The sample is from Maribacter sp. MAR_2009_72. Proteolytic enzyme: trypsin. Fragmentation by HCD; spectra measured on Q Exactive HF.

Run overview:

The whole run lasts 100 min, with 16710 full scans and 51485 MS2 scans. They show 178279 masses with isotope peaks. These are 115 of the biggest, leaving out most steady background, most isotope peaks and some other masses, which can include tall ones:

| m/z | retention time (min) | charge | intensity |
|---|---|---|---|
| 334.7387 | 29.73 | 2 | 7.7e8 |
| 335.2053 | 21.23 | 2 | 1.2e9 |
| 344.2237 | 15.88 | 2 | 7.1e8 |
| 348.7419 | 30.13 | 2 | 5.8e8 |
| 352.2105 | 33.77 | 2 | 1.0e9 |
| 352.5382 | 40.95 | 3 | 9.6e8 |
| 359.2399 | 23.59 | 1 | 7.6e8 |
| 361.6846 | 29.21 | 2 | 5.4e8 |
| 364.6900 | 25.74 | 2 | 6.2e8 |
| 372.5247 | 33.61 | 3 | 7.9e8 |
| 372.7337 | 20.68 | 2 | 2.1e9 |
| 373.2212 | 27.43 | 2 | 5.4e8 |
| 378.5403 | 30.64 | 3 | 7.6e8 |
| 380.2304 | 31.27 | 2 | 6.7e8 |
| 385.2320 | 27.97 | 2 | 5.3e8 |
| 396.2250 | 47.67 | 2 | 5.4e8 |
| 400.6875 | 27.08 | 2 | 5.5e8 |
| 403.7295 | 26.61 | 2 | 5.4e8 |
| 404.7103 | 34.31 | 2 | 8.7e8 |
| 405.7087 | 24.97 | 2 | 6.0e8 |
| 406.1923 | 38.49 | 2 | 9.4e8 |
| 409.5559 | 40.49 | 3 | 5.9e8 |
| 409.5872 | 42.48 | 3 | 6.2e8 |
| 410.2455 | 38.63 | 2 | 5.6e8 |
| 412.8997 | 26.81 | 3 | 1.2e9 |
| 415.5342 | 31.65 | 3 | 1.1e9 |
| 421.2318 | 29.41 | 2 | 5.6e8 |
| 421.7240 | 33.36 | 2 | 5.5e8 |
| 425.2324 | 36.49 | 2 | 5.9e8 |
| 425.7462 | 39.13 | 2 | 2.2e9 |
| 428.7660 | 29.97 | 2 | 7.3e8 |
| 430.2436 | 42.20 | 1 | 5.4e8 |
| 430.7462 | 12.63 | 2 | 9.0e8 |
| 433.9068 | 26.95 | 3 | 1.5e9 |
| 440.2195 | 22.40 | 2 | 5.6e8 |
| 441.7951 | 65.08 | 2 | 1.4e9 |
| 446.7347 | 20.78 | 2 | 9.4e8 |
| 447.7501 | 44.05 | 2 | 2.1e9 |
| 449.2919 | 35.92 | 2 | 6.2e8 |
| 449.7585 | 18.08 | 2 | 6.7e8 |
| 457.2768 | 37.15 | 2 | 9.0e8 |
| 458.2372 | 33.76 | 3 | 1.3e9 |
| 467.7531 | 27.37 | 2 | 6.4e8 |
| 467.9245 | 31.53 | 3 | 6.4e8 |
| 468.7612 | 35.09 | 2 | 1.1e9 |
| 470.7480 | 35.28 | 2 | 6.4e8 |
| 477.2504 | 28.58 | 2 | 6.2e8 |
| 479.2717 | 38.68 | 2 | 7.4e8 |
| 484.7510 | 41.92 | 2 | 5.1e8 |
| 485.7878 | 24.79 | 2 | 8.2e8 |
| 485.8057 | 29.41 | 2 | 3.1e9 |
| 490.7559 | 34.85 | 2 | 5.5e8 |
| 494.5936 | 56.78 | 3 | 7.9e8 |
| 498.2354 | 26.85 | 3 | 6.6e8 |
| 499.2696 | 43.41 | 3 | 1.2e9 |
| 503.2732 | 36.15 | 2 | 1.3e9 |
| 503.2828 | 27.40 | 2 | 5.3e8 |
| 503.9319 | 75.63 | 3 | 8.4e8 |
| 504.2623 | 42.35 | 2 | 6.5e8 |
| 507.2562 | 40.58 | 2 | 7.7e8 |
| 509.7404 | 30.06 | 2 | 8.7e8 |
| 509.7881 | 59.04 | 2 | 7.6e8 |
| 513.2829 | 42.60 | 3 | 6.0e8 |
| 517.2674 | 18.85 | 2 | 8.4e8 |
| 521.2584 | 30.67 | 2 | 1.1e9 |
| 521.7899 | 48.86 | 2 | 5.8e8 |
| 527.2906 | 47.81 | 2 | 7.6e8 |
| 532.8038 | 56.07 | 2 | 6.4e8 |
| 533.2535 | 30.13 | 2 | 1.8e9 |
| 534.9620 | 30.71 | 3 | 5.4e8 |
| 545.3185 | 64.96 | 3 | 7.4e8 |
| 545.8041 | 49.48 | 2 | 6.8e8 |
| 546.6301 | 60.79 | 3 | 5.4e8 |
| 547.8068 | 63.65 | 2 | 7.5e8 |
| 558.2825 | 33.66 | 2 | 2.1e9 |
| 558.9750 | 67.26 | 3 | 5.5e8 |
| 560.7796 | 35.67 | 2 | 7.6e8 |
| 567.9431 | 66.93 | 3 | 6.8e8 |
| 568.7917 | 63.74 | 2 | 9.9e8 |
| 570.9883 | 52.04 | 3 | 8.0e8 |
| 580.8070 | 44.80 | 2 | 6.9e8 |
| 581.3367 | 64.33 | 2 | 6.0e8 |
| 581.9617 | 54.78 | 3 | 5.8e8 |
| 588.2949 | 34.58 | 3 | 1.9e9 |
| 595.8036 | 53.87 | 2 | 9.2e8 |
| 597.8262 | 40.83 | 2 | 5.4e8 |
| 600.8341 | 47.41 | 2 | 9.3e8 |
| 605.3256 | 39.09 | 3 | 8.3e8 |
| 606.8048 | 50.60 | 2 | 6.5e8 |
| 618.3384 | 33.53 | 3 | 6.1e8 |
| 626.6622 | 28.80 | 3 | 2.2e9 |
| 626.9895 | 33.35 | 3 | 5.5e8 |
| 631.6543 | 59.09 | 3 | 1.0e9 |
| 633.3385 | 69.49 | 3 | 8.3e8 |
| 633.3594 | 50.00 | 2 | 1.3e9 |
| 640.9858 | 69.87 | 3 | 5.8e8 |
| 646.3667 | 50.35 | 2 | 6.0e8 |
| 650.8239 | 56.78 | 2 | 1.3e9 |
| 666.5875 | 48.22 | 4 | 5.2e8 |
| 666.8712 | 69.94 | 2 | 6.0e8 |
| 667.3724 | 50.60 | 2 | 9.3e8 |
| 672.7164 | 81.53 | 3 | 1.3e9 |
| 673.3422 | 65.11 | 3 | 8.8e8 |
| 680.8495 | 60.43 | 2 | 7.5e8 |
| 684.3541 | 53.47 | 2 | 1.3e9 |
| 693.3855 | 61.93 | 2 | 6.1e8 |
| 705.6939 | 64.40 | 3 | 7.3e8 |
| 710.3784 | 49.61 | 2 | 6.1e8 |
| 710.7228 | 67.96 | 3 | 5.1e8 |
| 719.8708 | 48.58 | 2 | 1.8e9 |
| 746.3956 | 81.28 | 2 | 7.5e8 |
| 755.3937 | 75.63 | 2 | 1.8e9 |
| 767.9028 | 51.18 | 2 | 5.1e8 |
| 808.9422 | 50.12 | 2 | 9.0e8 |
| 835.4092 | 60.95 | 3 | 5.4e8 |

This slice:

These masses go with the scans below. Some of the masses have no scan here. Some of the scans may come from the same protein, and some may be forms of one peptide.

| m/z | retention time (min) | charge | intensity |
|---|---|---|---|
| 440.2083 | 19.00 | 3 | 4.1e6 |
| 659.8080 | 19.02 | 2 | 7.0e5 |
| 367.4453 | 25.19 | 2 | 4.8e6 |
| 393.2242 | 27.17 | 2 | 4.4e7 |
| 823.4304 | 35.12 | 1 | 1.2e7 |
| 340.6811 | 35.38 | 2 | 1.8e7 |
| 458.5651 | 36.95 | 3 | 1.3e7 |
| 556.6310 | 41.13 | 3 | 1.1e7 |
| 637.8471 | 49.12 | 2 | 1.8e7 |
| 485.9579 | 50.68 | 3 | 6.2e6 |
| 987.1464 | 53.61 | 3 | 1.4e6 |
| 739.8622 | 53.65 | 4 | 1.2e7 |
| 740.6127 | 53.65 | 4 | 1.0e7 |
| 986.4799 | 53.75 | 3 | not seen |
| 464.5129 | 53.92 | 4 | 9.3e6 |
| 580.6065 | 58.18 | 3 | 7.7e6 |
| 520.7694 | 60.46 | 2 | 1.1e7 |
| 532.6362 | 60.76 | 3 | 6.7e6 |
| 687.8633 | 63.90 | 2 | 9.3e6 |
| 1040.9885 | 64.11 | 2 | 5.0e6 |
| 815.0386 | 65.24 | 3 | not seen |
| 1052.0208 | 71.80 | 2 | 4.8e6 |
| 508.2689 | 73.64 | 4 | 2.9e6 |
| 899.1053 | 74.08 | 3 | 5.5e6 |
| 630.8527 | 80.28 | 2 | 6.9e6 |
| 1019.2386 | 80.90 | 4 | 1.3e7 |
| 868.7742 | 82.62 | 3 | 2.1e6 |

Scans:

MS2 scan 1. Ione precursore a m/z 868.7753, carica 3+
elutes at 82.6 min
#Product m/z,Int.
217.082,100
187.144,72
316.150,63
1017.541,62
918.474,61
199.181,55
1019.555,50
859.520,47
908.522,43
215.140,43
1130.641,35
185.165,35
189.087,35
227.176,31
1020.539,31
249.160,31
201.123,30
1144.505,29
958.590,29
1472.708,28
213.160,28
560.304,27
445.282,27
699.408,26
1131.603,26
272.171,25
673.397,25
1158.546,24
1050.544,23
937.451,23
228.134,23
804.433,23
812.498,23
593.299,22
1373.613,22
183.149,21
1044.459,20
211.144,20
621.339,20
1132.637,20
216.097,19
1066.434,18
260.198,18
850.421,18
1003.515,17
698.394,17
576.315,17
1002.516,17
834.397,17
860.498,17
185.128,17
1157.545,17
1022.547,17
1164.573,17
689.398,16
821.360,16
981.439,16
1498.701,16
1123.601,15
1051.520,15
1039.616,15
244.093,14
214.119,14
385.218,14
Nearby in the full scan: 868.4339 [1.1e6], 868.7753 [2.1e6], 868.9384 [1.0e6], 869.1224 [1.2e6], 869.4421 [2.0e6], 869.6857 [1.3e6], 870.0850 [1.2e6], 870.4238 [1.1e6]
Labelled peaks:
189.087 a2
217.082 b2
260.198 y2
316.150 b3
445.282 y4
560.304 y5
673.397 y6
804.433 y7
834.397 b15-17^2
918.474 y8
1017.541 y9
1130.641 y10
1158.546 b10
1373.613 b12
1472.708 b13
First choice: SEVLANEMHFTNVIVNMLDNAIK selected as M+2 0.99

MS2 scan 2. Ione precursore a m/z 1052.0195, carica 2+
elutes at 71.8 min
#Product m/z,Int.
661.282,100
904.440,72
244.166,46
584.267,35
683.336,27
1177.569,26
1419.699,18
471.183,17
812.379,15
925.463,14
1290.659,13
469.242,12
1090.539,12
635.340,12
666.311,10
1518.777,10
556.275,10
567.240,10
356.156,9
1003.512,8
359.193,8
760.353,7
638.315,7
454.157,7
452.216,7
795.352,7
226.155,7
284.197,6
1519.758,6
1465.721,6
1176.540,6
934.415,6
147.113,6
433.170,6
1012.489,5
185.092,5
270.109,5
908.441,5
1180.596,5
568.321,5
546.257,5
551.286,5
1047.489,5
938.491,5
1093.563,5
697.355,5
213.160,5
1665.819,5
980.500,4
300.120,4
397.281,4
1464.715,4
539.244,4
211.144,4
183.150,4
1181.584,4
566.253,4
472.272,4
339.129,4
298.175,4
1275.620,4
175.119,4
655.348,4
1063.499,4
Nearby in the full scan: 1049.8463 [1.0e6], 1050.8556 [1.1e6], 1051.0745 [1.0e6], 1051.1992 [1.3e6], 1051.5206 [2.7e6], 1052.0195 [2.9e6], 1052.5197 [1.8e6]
Labelled peaks:
147.113 y1
185.092 a2
213.160 internal LV
226.155 y2-18
244.166 y2
270.109 internal PGD
300.120 b3
339.129 b4-18
356.156 internal PSGN
359.193 y3
433.170 internal PGDY
454.157 b5-17
469.242 internal PSGNL
471.183 b5
472.272 y4
546.257 internal PGDYI
556.275 a6
566.253 b6-18
567.240 b6-17
584.267 b6
635.340 y5
661.282 internal PGDYID
666.311 b7-17
683.336 b7
795.352 b8-17
812.379 b8
904.440 y8
908.441 b9-17
925.463 b9
1003.512 y9
1012.489 b10
1090.539 y10
1177.569 y11
1180.596 b12-18
1290.659 y12
1419.699 y13
1518.777 y14
First choice: DPSGNLVELSSVPGDYIDPK selected as M+1 0.99

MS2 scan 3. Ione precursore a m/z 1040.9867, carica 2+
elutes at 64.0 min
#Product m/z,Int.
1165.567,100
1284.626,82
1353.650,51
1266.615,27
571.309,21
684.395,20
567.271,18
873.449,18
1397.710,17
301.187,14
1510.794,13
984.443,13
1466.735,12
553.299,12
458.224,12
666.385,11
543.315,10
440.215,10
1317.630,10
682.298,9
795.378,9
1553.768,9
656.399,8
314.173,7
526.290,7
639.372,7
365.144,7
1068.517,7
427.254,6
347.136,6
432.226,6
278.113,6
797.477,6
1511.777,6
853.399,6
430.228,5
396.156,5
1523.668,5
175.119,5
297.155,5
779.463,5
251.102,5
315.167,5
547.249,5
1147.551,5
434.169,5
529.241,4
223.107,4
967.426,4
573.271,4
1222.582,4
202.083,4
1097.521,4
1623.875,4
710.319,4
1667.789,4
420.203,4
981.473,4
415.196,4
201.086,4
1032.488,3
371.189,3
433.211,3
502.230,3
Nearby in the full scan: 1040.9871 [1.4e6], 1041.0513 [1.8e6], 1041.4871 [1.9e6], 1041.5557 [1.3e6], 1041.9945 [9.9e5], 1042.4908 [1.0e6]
Labelled peaks:
175.119 y1
202.083 internal NS
223.107 a2
251.102 b2
278.113 internal YN
297.155 internal NSL-18
315.167 internal NSL
347.136 internal SYN-18
365.144 internal SYN
396.156 b3-18
420.203 y3
567.271 y4
682.298 y5
710.319 b6-18
795.378 y6
981.473 y8
1032.488 precursor-17^2
1068.517 y9
1147.551 y10-18
1165.567 y10
1266.615 y11
1353.650 y12
1466.735 y13
1553.768 y14
1667.789 y15
First choice: YSYNSLSTPSSVIDFNMR 0.99

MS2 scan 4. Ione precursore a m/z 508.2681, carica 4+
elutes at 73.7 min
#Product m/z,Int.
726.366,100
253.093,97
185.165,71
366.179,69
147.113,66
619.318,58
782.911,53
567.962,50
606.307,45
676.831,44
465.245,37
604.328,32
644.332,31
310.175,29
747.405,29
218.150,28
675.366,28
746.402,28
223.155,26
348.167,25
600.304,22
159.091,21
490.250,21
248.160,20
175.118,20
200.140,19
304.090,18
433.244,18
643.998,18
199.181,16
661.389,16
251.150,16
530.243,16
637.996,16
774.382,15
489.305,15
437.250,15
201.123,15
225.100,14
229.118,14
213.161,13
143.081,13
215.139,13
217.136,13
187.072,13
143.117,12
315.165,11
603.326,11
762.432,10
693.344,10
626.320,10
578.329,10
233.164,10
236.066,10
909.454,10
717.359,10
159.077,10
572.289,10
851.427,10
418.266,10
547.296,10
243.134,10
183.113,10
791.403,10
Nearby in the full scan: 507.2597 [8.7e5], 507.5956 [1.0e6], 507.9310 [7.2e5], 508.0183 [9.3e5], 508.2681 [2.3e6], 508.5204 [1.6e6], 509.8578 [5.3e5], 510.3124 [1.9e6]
Labelled peaks:
147.113 y1
159.091 immonium W
185.165 a2
200.140 y2-18
201.123 y2-17
213.161 b2
218.150 y2
223.155 internal HI-28
229.118 internal ID
251.150 internal HI
253.093 internal DH
310.175 b3-18
315.165 y3-17
366.179 internal IDH
433.244 y4
437.250 a4
465.245 b4
567.962 y14^3
578.329 b5
606.307 y15^3
619.318 y10^2
643.998 y16^3
644.332 y16^3 iso1
676.831 y11^2
717.359 y12-18^2
726.366 y12^2
782.911 y13^2
First choice: VIDHIVDWLRDYATNAK selected as M+1 0.99

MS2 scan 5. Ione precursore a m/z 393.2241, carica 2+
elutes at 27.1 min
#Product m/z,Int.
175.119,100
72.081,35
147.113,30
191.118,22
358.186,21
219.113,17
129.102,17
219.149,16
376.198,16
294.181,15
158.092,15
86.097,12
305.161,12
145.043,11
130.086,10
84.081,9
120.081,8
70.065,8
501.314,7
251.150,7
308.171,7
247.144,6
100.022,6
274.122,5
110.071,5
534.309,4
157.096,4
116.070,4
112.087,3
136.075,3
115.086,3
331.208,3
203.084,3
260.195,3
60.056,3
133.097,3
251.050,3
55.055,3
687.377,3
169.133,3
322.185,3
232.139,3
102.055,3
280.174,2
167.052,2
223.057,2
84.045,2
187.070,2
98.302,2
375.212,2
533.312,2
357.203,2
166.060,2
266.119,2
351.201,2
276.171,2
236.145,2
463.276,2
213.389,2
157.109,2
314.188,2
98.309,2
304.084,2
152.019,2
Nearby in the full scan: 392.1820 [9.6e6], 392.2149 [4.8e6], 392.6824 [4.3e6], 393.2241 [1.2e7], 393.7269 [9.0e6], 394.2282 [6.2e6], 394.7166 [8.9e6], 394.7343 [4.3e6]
Labelled peaks: no assignments
First choice: unassigned

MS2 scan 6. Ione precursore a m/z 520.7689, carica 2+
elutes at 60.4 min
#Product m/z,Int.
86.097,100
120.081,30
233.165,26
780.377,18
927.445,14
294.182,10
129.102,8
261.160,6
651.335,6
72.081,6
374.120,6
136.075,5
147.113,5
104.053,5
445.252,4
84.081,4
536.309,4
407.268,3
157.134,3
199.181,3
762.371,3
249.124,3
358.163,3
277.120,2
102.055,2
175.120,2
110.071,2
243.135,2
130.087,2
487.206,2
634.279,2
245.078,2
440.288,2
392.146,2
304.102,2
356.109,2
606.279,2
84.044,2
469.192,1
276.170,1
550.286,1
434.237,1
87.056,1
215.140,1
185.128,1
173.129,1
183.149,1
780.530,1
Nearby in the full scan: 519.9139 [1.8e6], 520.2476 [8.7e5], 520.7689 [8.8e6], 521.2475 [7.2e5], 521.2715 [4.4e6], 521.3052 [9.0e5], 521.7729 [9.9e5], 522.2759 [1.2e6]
Labelled peaks:
84.044 immonium E-18
84.081 immonium K-17
86.097 immonium L/I
102.055 immonium E
120.081 immonium F
129.102 y1-18
130.087 y1-17
147.113 y1
215.140 internal EL-28
233.165 a2
243.135 internal EL
245.078 internal ED
249.124 internal FE-28
261.160 b2
276.170 y2-18
277.120 internal FE
294.182 y2
356.109 internal EDE-18
358.163 internal DEL
374.120 internal EDE
392.146 internal FED
407.268 y3
487.206 internal EDEL
536.309 y4
651.335 y5
762.371 y6-18
780.377 y6
927.445 y7
First choice: IFEDELFK 0.99

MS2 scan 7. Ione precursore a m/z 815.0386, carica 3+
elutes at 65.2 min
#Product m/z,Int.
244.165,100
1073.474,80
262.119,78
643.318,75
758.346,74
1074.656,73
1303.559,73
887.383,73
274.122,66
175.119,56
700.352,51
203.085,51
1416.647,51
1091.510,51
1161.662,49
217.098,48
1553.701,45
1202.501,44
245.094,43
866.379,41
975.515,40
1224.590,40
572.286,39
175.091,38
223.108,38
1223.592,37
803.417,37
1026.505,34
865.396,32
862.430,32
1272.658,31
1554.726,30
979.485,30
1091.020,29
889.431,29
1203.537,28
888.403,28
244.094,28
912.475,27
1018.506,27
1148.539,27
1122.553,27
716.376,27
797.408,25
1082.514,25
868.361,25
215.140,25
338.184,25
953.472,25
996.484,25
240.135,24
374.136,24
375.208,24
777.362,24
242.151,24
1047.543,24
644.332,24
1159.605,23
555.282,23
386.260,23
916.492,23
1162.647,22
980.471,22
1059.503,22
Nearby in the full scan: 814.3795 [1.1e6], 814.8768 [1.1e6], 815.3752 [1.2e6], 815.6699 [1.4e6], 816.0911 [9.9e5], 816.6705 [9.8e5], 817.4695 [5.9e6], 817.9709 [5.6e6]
Labelled peaks:
175.119 y1
245.094 b2-17
262.119 b2
374.136 b3-17
572.286 y4
643.318 y5
758.346 y6
777.362 y12^2
887.383 y7
1073.474 y8
1202.501 y9
1303.559 y10
1416.647 y11
1553.701 y12
First choice: FNEEQQLHLTEWEDAYSFR selected as M+1 0.98

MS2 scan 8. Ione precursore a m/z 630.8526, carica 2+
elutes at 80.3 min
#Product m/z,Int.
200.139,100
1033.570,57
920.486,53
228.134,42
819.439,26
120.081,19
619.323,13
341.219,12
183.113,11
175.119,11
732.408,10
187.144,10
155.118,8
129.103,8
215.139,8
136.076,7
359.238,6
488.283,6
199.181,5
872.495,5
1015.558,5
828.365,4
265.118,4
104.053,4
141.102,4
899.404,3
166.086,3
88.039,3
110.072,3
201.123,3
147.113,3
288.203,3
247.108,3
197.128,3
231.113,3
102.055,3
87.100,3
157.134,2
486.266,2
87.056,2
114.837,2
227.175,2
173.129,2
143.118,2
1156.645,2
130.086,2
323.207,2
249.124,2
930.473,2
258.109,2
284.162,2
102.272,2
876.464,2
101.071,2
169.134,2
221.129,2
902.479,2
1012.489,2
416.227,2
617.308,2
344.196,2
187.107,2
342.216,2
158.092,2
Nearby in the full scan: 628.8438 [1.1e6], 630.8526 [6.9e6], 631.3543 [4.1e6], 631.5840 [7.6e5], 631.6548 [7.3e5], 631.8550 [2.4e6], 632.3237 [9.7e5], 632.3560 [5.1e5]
Labelled peaks:
87.056 a1
102.055 immonium E
104.053 immonium M
158.092 y1-17
173.129 internal SL-28
175.119 y1
183.113 internal SL-18
187.144 internal LT-28
197.128 internal LT-18
199.181 internal IL-28
200.139 a2
201.123 internal SL
215.139 internal LT
227.175 internal IL
228.134 b2
288.203 y2
323.207 b3-18
341.219 b3
342.216 y3-17
359.238 y3
488.283 y4
619.323 y5
732.408 y6
819.439 y7
920.486 y8
1015.558 y9-18
1033.570 y9
First choice: NILTSLMEAIR 0.99

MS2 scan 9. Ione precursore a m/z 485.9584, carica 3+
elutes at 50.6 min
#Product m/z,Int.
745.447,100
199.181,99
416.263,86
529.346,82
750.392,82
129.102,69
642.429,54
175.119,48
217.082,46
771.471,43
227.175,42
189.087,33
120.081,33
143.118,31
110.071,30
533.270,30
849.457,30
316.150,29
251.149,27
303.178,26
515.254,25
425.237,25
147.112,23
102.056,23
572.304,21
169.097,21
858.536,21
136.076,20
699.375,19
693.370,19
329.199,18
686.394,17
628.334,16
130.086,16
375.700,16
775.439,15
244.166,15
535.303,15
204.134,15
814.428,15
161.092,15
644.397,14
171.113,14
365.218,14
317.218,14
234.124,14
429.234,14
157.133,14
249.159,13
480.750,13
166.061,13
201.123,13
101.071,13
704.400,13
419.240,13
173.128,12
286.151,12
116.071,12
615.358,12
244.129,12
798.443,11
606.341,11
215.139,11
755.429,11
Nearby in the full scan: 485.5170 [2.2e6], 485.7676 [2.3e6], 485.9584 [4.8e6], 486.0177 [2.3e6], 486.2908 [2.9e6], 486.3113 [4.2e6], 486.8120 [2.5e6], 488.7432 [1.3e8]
Labelled peaks:
101.071 immonium Q
102.056 immonium E
169.097 b2-18
175.119 y1
286.151 y2-17
303.178 y2
416.263 y3
529.346 y4
572.304 b5
642.429 y5
771.471 y6
814.428 b7
First choice: VSKQEIELLLQR 0.99
Looks chimeric with: IHPAITAAVSEVGSAMTKR (4+), giving b2 251.149, b4 419.240, y4 535.303, y5 606.341, y6 693.370, y7 750.392, y8 849.457

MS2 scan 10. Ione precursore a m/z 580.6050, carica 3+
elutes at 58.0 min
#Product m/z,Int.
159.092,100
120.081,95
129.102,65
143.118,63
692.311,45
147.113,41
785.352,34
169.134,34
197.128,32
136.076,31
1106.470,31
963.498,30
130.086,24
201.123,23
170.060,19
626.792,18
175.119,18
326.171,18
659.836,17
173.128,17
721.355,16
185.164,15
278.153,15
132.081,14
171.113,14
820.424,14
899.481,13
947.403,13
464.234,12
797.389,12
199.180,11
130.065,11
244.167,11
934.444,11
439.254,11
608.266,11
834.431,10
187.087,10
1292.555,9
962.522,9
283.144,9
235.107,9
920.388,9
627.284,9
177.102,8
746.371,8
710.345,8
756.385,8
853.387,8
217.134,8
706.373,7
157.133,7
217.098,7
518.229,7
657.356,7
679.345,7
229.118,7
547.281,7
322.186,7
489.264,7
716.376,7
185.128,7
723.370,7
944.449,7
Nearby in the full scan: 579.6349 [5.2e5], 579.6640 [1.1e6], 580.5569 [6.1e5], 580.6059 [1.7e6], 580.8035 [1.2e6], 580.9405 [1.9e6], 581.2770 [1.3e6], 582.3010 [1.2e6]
Labelled peaks:
129.102 y1-18
130.086 y1-17
136.076 immonium Y
143.118 a2
147.113 y1
159.092 immonium W
171.113 b2
278.153 y2
464.234 y3
626.792 y9^2
692.311 y10^2
785.352 y11^2
853.387 y6
First choice: GLWMNREPYEWMK 0.99

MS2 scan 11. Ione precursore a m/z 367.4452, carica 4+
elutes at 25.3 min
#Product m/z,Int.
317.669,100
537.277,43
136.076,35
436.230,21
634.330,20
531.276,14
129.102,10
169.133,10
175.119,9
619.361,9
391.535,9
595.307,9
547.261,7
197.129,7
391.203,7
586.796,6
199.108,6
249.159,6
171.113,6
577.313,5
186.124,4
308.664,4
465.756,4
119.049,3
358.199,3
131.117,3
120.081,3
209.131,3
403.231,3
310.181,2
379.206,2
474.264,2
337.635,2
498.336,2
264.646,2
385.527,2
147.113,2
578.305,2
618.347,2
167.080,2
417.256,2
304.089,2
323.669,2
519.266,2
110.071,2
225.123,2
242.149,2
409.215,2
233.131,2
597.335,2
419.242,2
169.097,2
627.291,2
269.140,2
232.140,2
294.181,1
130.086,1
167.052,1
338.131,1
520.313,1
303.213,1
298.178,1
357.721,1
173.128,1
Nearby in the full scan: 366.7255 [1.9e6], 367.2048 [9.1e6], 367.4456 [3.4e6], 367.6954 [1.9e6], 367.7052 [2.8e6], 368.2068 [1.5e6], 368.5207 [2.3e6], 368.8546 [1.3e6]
Labelled peaks:
136.076 immonium Y
175.119 y1
209.131 y3^2
249.159 a2
264.646 y4-18^2
303.213 y2
409.215 y6^2
417.256 y3
465.756 y7^2
531.276 y8^2
586.796 y9-17^2
595.307 y9^2
First choice: YLQMIRDENKR selected as M+1 0.95

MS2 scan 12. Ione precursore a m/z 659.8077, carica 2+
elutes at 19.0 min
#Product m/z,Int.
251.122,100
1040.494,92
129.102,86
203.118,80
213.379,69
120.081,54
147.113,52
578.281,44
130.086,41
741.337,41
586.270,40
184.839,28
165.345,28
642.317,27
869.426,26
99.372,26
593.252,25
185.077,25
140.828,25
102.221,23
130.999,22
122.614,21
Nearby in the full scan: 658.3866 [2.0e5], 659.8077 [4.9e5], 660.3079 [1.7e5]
Labelled peaks:
120.081 immonium F
129.102 y1-18
130.086 y1-17
147.113 y1
251.122 a2
578.281 b5
586.270 y10^2
741.337 b6
869.426 y7
1040.494 y9
First choice: FMGNKYSESQK 0.99

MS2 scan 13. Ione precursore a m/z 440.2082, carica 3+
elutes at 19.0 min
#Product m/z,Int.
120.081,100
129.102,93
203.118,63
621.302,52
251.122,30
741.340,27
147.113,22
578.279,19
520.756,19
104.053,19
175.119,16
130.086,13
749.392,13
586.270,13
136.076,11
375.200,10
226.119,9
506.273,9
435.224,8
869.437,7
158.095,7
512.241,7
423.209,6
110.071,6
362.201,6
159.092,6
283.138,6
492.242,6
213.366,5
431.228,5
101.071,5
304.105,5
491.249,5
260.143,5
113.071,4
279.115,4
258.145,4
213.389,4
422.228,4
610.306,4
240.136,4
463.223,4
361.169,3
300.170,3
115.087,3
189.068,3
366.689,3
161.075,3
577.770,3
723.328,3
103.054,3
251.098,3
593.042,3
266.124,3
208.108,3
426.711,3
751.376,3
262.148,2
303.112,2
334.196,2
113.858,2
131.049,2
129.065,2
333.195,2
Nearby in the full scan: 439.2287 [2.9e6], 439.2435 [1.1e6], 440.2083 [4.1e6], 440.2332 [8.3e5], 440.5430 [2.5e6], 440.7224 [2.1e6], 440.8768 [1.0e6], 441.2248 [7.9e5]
Same neutral mass as scan 12, at another charge and at about the same time. The peaks in common include scan 12's b5, b6, y1, y7 and y10^2.
Labelled peaks:
101.071 immonium Q
104.053 immonium M
120.081 immonium F
129.102 y1-18
130.086 y1-17
136.076 immonium Y
147.113 y1
161.075 internal MG-28
189.068 internal MG
251.122 a2
258.145 y2-17
279.115 b2
300.170 internal GNK
303.112 internal MGN
362.201 y3
426.711 y7-17^2
435.224 y7^2
491.249 y4
492.242 y8^2
512.241 y9-17^2
520.756 y9^2
577.770 y10-17^2
578.279 b5
586.270 y10^2
723.328 b6-18
741.340 b6
869.437 y7
First choice: FMGNKYSESQK 0.99

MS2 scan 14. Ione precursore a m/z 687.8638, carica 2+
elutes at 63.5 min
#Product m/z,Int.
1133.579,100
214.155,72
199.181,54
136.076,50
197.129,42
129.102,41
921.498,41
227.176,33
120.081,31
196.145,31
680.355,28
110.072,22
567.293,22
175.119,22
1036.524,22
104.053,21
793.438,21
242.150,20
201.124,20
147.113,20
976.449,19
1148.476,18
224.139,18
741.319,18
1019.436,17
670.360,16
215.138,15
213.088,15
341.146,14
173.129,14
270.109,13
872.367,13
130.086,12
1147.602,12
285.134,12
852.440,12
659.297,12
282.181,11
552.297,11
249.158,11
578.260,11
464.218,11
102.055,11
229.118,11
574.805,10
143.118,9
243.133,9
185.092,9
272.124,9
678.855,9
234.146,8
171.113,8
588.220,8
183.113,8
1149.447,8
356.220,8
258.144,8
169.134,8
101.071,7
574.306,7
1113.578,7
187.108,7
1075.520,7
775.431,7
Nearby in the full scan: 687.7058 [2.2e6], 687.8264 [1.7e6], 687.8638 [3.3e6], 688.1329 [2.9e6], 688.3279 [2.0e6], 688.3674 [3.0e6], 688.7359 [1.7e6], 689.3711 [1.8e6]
Labelled peaks:
101.071 a1
104.053 immonium M
120.081 immonium F
175.119 y1
214.155 a2
224.139 b2-18
242.150 b2
270.109 internal PDG
341.146 internal PDGA
552.297 y4
567.293 y10^2
678.855 precursor-18^2
680.355 y5
793.438 y6
921.498 y8
1036.524 y9
1133.579 y10
First choice: QLPDGAIQMFVR 0.99

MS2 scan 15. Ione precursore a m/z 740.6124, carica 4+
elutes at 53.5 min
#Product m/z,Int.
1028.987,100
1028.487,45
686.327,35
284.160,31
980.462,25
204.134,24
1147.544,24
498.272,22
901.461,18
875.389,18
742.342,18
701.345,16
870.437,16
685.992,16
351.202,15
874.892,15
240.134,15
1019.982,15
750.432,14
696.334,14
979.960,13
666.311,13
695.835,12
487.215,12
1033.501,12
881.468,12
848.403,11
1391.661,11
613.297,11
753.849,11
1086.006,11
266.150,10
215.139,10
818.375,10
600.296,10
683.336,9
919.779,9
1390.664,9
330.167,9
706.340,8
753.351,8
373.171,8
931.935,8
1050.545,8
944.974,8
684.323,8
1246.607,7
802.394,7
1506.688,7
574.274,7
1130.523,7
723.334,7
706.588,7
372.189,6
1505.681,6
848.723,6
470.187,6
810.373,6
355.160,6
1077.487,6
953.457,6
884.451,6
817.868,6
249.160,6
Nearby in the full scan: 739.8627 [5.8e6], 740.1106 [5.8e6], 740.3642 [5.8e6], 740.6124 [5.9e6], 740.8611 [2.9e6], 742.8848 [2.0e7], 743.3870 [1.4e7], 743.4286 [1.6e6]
Labelled peaks:
204.134 y2
215.139 internal TL
284.160 b3-18
330.167 internal TLD
351.202 y3
355.160 internal DEK-18
372.189 internal EKN
373.171 internal DEK
487.215 internal DEKN
498.272 y4
574.274 y9^2
613.297 y5
666.311 internal PPLNED
685.992 y18^3
686.327 y18^3 iso1
695.835 y12^2
696.334 y12^2 iso1
742.342 y6
753.351 y13^2
753.849 y13^2 iso1
817.868 y14^2
818.375 y14^2 iso1
870.437 y7
874.892 y15^2
875.389 y15^2 iso1
901.461 b8
953.457 b18-18^2
979.960 y17^2
980.462 y17^2 iso1
1019.982 y18-17^2
1028.487 y18^2
1028.987 y18^2 iso1
1033.501 y8
1130.523 y9-17
1147.544 y9
1246.607 y10
1390.664 y12
1391.661 y12 iso1
1505.681 y13
1506.688 y13 iso1
First choice: VTTLDEKNPPLNEDGSVNYKEDFFGK selected as M+3 0.90 / VTTLDEKNPPLN[+0.9840]EDGSVNYKEDFFGK selected as M+2 0.05
Either deamidation, or the instrument picked a heavier isotope.

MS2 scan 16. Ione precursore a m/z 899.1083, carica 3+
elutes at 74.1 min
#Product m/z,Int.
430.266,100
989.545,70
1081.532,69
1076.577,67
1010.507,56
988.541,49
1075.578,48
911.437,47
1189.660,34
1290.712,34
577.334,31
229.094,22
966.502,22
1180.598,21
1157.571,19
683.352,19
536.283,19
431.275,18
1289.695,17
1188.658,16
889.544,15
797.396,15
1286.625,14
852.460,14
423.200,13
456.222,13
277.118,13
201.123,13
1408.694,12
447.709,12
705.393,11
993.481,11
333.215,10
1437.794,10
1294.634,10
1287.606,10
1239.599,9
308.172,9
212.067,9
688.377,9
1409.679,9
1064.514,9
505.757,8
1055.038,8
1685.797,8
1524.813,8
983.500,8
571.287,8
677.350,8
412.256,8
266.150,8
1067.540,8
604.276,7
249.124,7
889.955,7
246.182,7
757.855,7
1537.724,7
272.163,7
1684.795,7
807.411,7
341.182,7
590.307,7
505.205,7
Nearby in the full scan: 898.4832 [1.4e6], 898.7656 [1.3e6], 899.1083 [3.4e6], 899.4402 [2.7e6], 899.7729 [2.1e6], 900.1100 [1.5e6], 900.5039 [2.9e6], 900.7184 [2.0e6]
Labelled peaks:
229.094 internal NN
246.182 y2
249.124 internal FE-28
277.118 internal FE
308.172 b3
333.215 y3
412.256 y4-18
423.200 b4
430.266 y4
447.709 b8-17^2
456.222 b8^2
505.205 internal FENN
505.757 b9^2
536.283 b5
577.334 y5
683.352 b6
705.393 y6
757.855 b13^2
797.396 b7
852.460 y7
911.437 b8
966.502 y8
993.481 b9-17
1010.507 b9
1064.514 y9-17
1081.532 y9
1157.571 b10
1180.598 y10
1286.625 b11
1294.634 y11
1408.694 y12
1537.724 y13
1684.795 y14
1685.797 y14 iso1
First choice: VAHDLFNNVFENNVDNFQFPSVK selected as M+1 0.99

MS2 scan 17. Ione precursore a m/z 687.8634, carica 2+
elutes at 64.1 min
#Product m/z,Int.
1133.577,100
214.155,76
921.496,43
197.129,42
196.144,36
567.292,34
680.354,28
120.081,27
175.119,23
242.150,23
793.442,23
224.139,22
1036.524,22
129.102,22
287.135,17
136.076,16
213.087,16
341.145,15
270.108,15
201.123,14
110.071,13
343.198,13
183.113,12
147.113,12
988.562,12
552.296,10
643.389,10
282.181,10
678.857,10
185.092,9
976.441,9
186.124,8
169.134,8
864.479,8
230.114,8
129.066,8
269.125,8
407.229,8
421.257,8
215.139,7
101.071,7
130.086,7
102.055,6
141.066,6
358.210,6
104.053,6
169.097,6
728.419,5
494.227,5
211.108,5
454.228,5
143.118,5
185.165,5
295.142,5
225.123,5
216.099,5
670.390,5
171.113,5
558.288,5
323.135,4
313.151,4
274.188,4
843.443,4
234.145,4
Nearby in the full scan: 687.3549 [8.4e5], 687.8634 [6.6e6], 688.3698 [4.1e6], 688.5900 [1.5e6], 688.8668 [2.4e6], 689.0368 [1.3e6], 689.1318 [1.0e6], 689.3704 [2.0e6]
The same precursor as scan 14. The peaks in common include that scan's y1, y4, y5, y6, y8, y9, y10 and y10^2.
Labelled peaks:
101.071 a1
104.053 immonium M
120.081 immonium F
129.066 internal GA
175.119 y1
185.092 internal PD-28
213.087 internal PD
214.155 a2
224.139 b2-18
225.123 b2-17
242.150 b2
270.108 internal PDG
274.188 y2
341.145 internal PDGA
421.257 y3
454.228 b4
494.227 b5-17
552.296 y4
558.288 y10-18^2
567.292 y10^2
678.857 precursor-18^2
680.354 y5
793.442 y6
864.479 y7
921.496 y8
1036.524 y9
1133.577 y10
First choice: QLPDGAIQMFVR 0.99

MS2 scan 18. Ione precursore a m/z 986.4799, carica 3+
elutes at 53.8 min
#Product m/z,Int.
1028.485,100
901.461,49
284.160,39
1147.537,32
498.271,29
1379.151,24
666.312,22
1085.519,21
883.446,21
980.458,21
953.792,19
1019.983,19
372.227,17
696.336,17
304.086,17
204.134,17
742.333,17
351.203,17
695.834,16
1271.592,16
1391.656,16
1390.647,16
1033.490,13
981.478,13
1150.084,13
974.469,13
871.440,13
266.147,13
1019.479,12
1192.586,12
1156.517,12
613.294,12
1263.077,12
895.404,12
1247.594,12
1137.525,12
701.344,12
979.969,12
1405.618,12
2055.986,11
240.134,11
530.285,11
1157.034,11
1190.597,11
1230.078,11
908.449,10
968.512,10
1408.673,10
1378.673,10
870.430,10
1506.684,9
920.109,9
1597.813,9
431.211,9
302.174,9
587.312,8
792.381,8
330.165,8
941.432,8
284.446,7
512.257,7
Labelled peaks:
204.134 y2
284.160 b3-18
302.174 b3
330.165 internal TLD
351.203 y3
431.211 internal TTLD
498.271 y4
530.285 b5
613.294 y5
666.312 internal PPLNED
695.834 y12^2
696.336 y12^2 iso1
742.333 y6
870.430 y7
871.440 y7 iso1
883.446 b8-18
901.461 b8
979.969 y17^2
980.458 precursor-17^3
981.478 b9-17
1019.479 y18-18^2
1019.983 y18-17^2
1028.485 y18^2
1033.490 y8
1085.519 y19^2
1147.537 y9
1230.078 b22^2
1263.077 y22-17^2
1271.592 y22^2
1378.673 y24^2
1390.647 y12
1391.656 y12 iso1
2055.986 y18
First choice: VTTLDEKNPPLNEDGSVNYKEDFFGK selected as M+1 0.99

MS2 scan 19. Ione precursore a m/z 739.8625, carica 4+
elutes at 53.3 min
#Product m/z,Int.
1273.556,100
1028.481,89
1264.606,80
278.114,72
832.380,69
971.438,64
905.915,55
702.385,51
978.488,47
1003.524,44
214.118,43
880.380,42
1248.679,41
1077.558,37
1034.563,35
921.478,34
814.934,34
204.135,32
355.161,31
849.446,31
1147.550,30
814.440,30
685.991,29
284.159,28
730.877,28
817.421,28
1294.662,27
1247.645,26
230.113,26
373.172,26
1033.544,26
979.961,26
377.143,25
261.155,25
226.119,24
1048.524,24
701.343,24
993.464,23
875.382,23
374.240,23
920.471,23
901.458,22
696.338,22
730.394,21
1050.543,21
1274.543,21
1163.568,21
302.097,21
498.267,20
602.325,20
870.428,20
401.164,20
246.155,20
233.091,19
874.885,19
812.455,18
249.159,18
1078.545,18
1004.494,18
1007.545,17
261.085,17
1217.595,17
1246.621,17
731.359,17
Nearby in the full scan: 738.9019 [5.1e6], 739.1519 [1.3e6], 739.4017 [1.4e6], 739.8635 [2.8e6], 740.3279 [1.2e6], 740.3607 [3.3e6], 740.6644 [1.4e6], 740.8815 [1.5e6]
Labelled peaks:
204.135 y2
284.159 b3-18
302.097 internal EDG
355.161 internal DEK-18
373.172 internal DEK
498.267 y4
685.991 y18^3
870.428 y7
874.885 y15^2
875.382 y15^2 iso1
901.458 b8
971.438 y17-17^2
979.961 y17^2
1028.481 y18^2
1077.558 b10-18
1078.545 b10-17
1147.550 y9
1163.568 b21-18^2
1246.621 y10
First choice: VTTLDEKNPPLNEDGSVNYKEDFFGK 0.90

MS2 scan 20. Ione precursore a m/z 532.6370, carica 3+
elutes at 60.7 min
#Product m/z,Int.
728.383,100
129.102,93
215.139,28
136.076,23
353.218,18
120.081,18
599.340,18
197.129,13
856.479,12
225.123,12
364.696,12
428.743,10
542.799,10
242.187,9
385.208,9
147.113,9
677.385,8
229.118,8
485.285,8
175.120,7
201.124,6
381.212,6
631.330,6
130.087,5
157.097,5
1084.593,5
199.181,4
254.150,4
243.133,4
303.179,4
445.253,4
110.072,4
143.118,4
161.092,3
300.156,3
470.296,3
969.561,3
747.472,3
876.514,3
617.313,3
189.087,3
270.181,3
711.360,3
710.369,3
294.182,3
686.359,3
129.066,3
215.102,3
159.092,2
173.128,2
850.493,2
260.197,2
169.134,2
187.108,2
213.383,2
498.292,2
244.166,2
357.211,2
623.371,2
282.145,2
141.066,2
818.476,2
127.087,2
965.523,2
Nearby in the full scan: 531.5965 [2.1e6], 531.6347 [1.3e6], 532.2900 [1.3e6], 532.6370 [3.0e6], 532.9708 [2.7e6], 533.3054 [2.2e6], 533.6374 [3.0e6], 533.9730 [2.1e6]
Labelled peaks:
129.102 internal GV-28
157.097 internal GV
159.092 immonium W
175.120 y1
201.124 internal ID-28
215.139 a2
225.123 b2-18
229.118 internal ID
242.187 internal IK
243.133 b2
270.181 internal LGV
282.145 b3-18
300.156 b3
357.211 internal DIK
364.696 y6^2
381.212 b4-18
385.208 internal GVID
428.743 y7^2
445.253 y4
470.296 internal IDIK
485.285 y8^2
542.799 y9^2
599.340 y10^2
631.330 y5
677.385 y12^2
711.360 y6-17
728.383 y6
856.479 y7
969.561 y8
1084.593 y9
First choice: ELGVIDIKPWGNVR 0.99

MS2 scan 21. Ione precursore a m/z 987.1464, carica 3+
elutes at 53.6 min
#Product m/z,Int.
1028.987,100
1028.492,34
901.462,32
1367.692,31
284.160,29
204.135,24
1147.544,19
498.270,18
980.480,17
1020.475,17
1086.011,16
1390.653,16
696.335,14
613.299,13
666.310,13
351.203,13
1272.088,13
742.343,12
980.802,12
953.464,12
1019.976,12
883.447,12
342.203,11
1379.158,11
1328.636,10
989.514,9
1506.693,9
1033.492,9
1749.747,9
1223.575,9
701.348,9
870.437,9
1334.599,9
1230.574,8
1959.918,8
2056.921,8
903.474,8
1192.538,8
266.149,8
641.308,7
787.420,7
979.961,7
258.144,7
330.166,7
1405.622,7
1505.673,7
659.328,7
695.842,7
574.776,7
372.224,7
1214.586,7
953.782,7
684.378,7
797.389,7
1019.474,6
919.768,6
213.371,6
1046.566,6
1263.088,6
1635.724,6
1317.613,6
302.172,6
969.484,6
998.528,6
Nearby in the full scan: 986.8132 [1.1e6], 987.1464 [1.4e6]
Labelled peaks:
204.135 y2
258.144 internal EK
284.160 b3-18
302.172 b3
330.166 internal TLD
351.203 y3
498.270 y4
613.299 y5
641.308 b6-18
659.328 b6
695.842 y12^2
742.343 y6
787.420 b7
870.437 y7
883.447 b8-18
901.462 b8
919.768 y24^3
980.480 precursor-18^3
980.802 precursor-17^3
998.528 b9
1019.976 y18-18^2
1020.475 y18-17^2
1028.987 y18^2
1033.492 y8
1086.011 y19^2
1147.544 y9
1214.586 y21^2
1230.574 b22^2
1263.088 y22-18^2
1272.088 y22^2
1328.636 y23^2
1379.158 y24^2
1390.653 y12
1505.673 y13
1749.747 y15
1959.918 y17
2056.921 y18
First choice: VTTLDEKNPPLN[+0.9840]EDGSVNYKEDFFGK selected as M+2 0.85

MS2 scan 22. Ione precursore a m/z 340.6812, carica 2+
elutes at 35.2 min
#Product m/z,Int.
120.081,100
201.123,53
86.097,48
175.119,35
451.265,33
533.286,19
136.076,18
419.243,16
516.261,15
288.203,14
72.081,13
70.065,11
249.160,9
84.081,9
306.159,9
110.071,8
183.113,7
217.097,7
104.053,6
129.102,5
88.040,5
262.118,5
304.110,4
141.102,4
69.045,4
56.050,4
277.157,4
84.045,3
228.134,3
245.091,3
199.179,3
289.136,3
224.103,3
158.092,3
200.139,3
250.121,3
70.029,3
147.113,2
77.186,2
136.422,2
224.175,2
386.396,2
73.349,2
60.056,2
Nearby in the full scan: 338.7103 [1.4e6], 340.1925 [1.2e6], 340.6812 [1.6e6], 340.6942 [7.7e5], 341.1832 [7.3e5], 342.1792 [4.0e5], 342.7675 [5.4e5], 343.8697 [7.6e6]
Labelled peaks: no assignments
First choice: unidentified

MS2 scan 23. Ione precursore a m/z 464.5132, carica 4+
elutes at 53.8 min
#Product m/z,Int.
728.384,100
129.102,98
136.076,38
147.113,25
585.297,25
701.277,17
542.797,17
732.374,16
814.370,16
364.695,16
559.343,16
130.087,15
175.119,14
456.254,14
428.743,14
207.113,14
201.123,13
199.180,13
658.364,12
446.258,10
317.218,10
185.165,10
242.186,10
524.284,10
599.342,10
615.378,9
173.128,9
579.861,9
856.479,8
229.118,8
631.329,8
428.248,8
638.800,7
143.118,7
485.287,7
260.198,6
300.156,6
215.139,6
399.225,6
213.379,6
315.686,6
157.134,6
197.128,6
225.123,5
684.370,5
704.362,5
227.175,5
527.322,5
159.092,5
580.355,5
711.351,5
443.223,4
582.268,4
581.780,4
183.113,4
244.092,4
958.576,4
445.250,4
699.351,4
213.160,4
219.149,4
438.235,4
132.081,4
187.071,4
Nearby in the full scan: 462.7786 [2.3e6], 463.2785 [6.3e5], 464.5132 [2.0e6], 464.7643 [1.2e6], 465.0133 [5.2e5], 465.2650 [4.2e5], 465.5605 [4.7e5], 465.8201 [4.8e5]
Relative to scan 20, this peptide measures about 259.13 Da heavier. Shared peaks include that scan's y5, y6, y6^2, y7, y7^2, y8^2, y9^2 and y10^2.
Labelled peaks:
159.092 immonium W
175.119 y1
300.156 internal ELG
364.695 y6^2
399.225 internal ELGV
428.248 internal KELG
428.743 y7^2
445.250 y4
485.287 y8^2
542.797 y9^2
599.342 y10^2
631.329 y5
658.364 b6
711.351 y6-17
728.384 y6
856.479 y7
First choice: MKELGVIDIKPWGNVR 0.99

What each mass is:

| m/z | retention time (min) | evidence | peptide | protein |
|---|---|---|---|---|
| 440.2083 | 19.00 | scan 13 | FMGNKYSESQK | - |
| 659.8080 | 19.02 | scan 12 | FMGNKYSESQK | - |
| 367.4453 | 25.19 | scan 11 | YLQMIRDENKR selected as M+1 | histidine kinase (A0A1H4T1F7) |
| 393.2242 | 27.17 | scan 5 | unassigned | - |
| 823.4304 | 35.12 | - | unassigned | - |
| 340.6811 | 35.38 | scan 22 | unassigned | - |
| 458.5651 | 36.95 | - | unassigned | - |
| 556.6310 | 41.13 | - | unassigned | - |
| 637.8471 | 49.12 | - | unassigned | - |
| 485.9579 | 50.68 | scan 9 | VSKQEIELLLQR | histidine kinase (A0A1H4T1F7) |
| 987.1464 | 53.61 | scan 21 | VTTLDEKNPPLN[+0.9840]EDGSVNYKEDFFGK selected as M+2 | - |
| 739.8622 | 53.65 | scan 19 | VTTLDEKNPPLNEDGSVNYKEDFFGK | - |
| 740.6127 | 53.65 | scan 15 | VTTLDEKNPPLNEDGSVNYKEDFFGK selected as M+3 | - |
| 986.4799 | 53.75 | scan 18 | VTTLDEKNPPLNEDGSVNYKEDFFGK selected as M+1 | - |
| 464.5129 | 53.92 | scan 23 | MKELGVIDIKPWGNVR | Catechol 2,3-dioxygenase (A0ABY0UVM9) |
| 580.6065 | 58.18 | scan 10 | GLWMNREPYEWMK | - |
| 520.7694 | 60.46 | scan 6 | IFEDELFK | Catechol 2,3-dioxygenase (A0ABY0UVM9) |
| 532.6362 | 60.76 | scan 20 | ELGVIDIKPWGNVR | Catechol 2,3-dioxygenase (A0ABY0UVM9) |
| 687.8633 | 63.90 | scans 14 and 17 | QLPDGAIQMFVR | Catechol 2,3-dioxygenase (A0ABY0UVM9) |
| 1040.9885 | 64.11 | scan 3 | YSYNSLSTPSSVIDFNMR | - |
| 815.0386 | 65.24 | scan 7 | FNEEQQLHLTEWEDAYSFR selected as M+1 | Catechol 2,3-dioxygenase (A0ABY0UVM9) |
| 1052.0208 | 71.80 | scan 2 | DPSGNLVELSSVPGDYIDPK selected as M+1 | Catechol 2,3-dioxygenase (A0ABY0UVM9) |
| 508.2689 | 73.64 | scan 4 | VIDHIVDWLRDYATNAK selected as M+1 | - |
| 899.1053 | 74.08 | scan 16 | VAHDLFNNVFENNVDNFQFPSVK selected as M+1 | - |
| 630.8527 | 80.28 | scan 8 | NILTSLMEAIR | - |
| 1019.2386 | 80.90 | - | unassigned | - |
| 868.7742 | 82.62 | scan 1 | SEVLANEMHFTNVIVNMLDNAIK selected as M+2 | histidine kinase (A0A1H4T1F7) |

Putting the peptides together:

- Scans 1, 9 and 11: 3 peptides of histidine kinase (SAMN05192540_3335, A0A1H4T1F7, Maribacter dokdonensis). These scans cover residues 189-200, 343-353 and 412-434 of its 527 residues.
- Scans 2, 6, 7, 14, 17, 20 and 23: 6 peptides of Catechol 2,3-dioxygenase (SAMN05192545_3091, A0ABY0UVM9, Maribacter dokdonensis). These scans cover residues 47-65 and 82-137 of its 164 residues.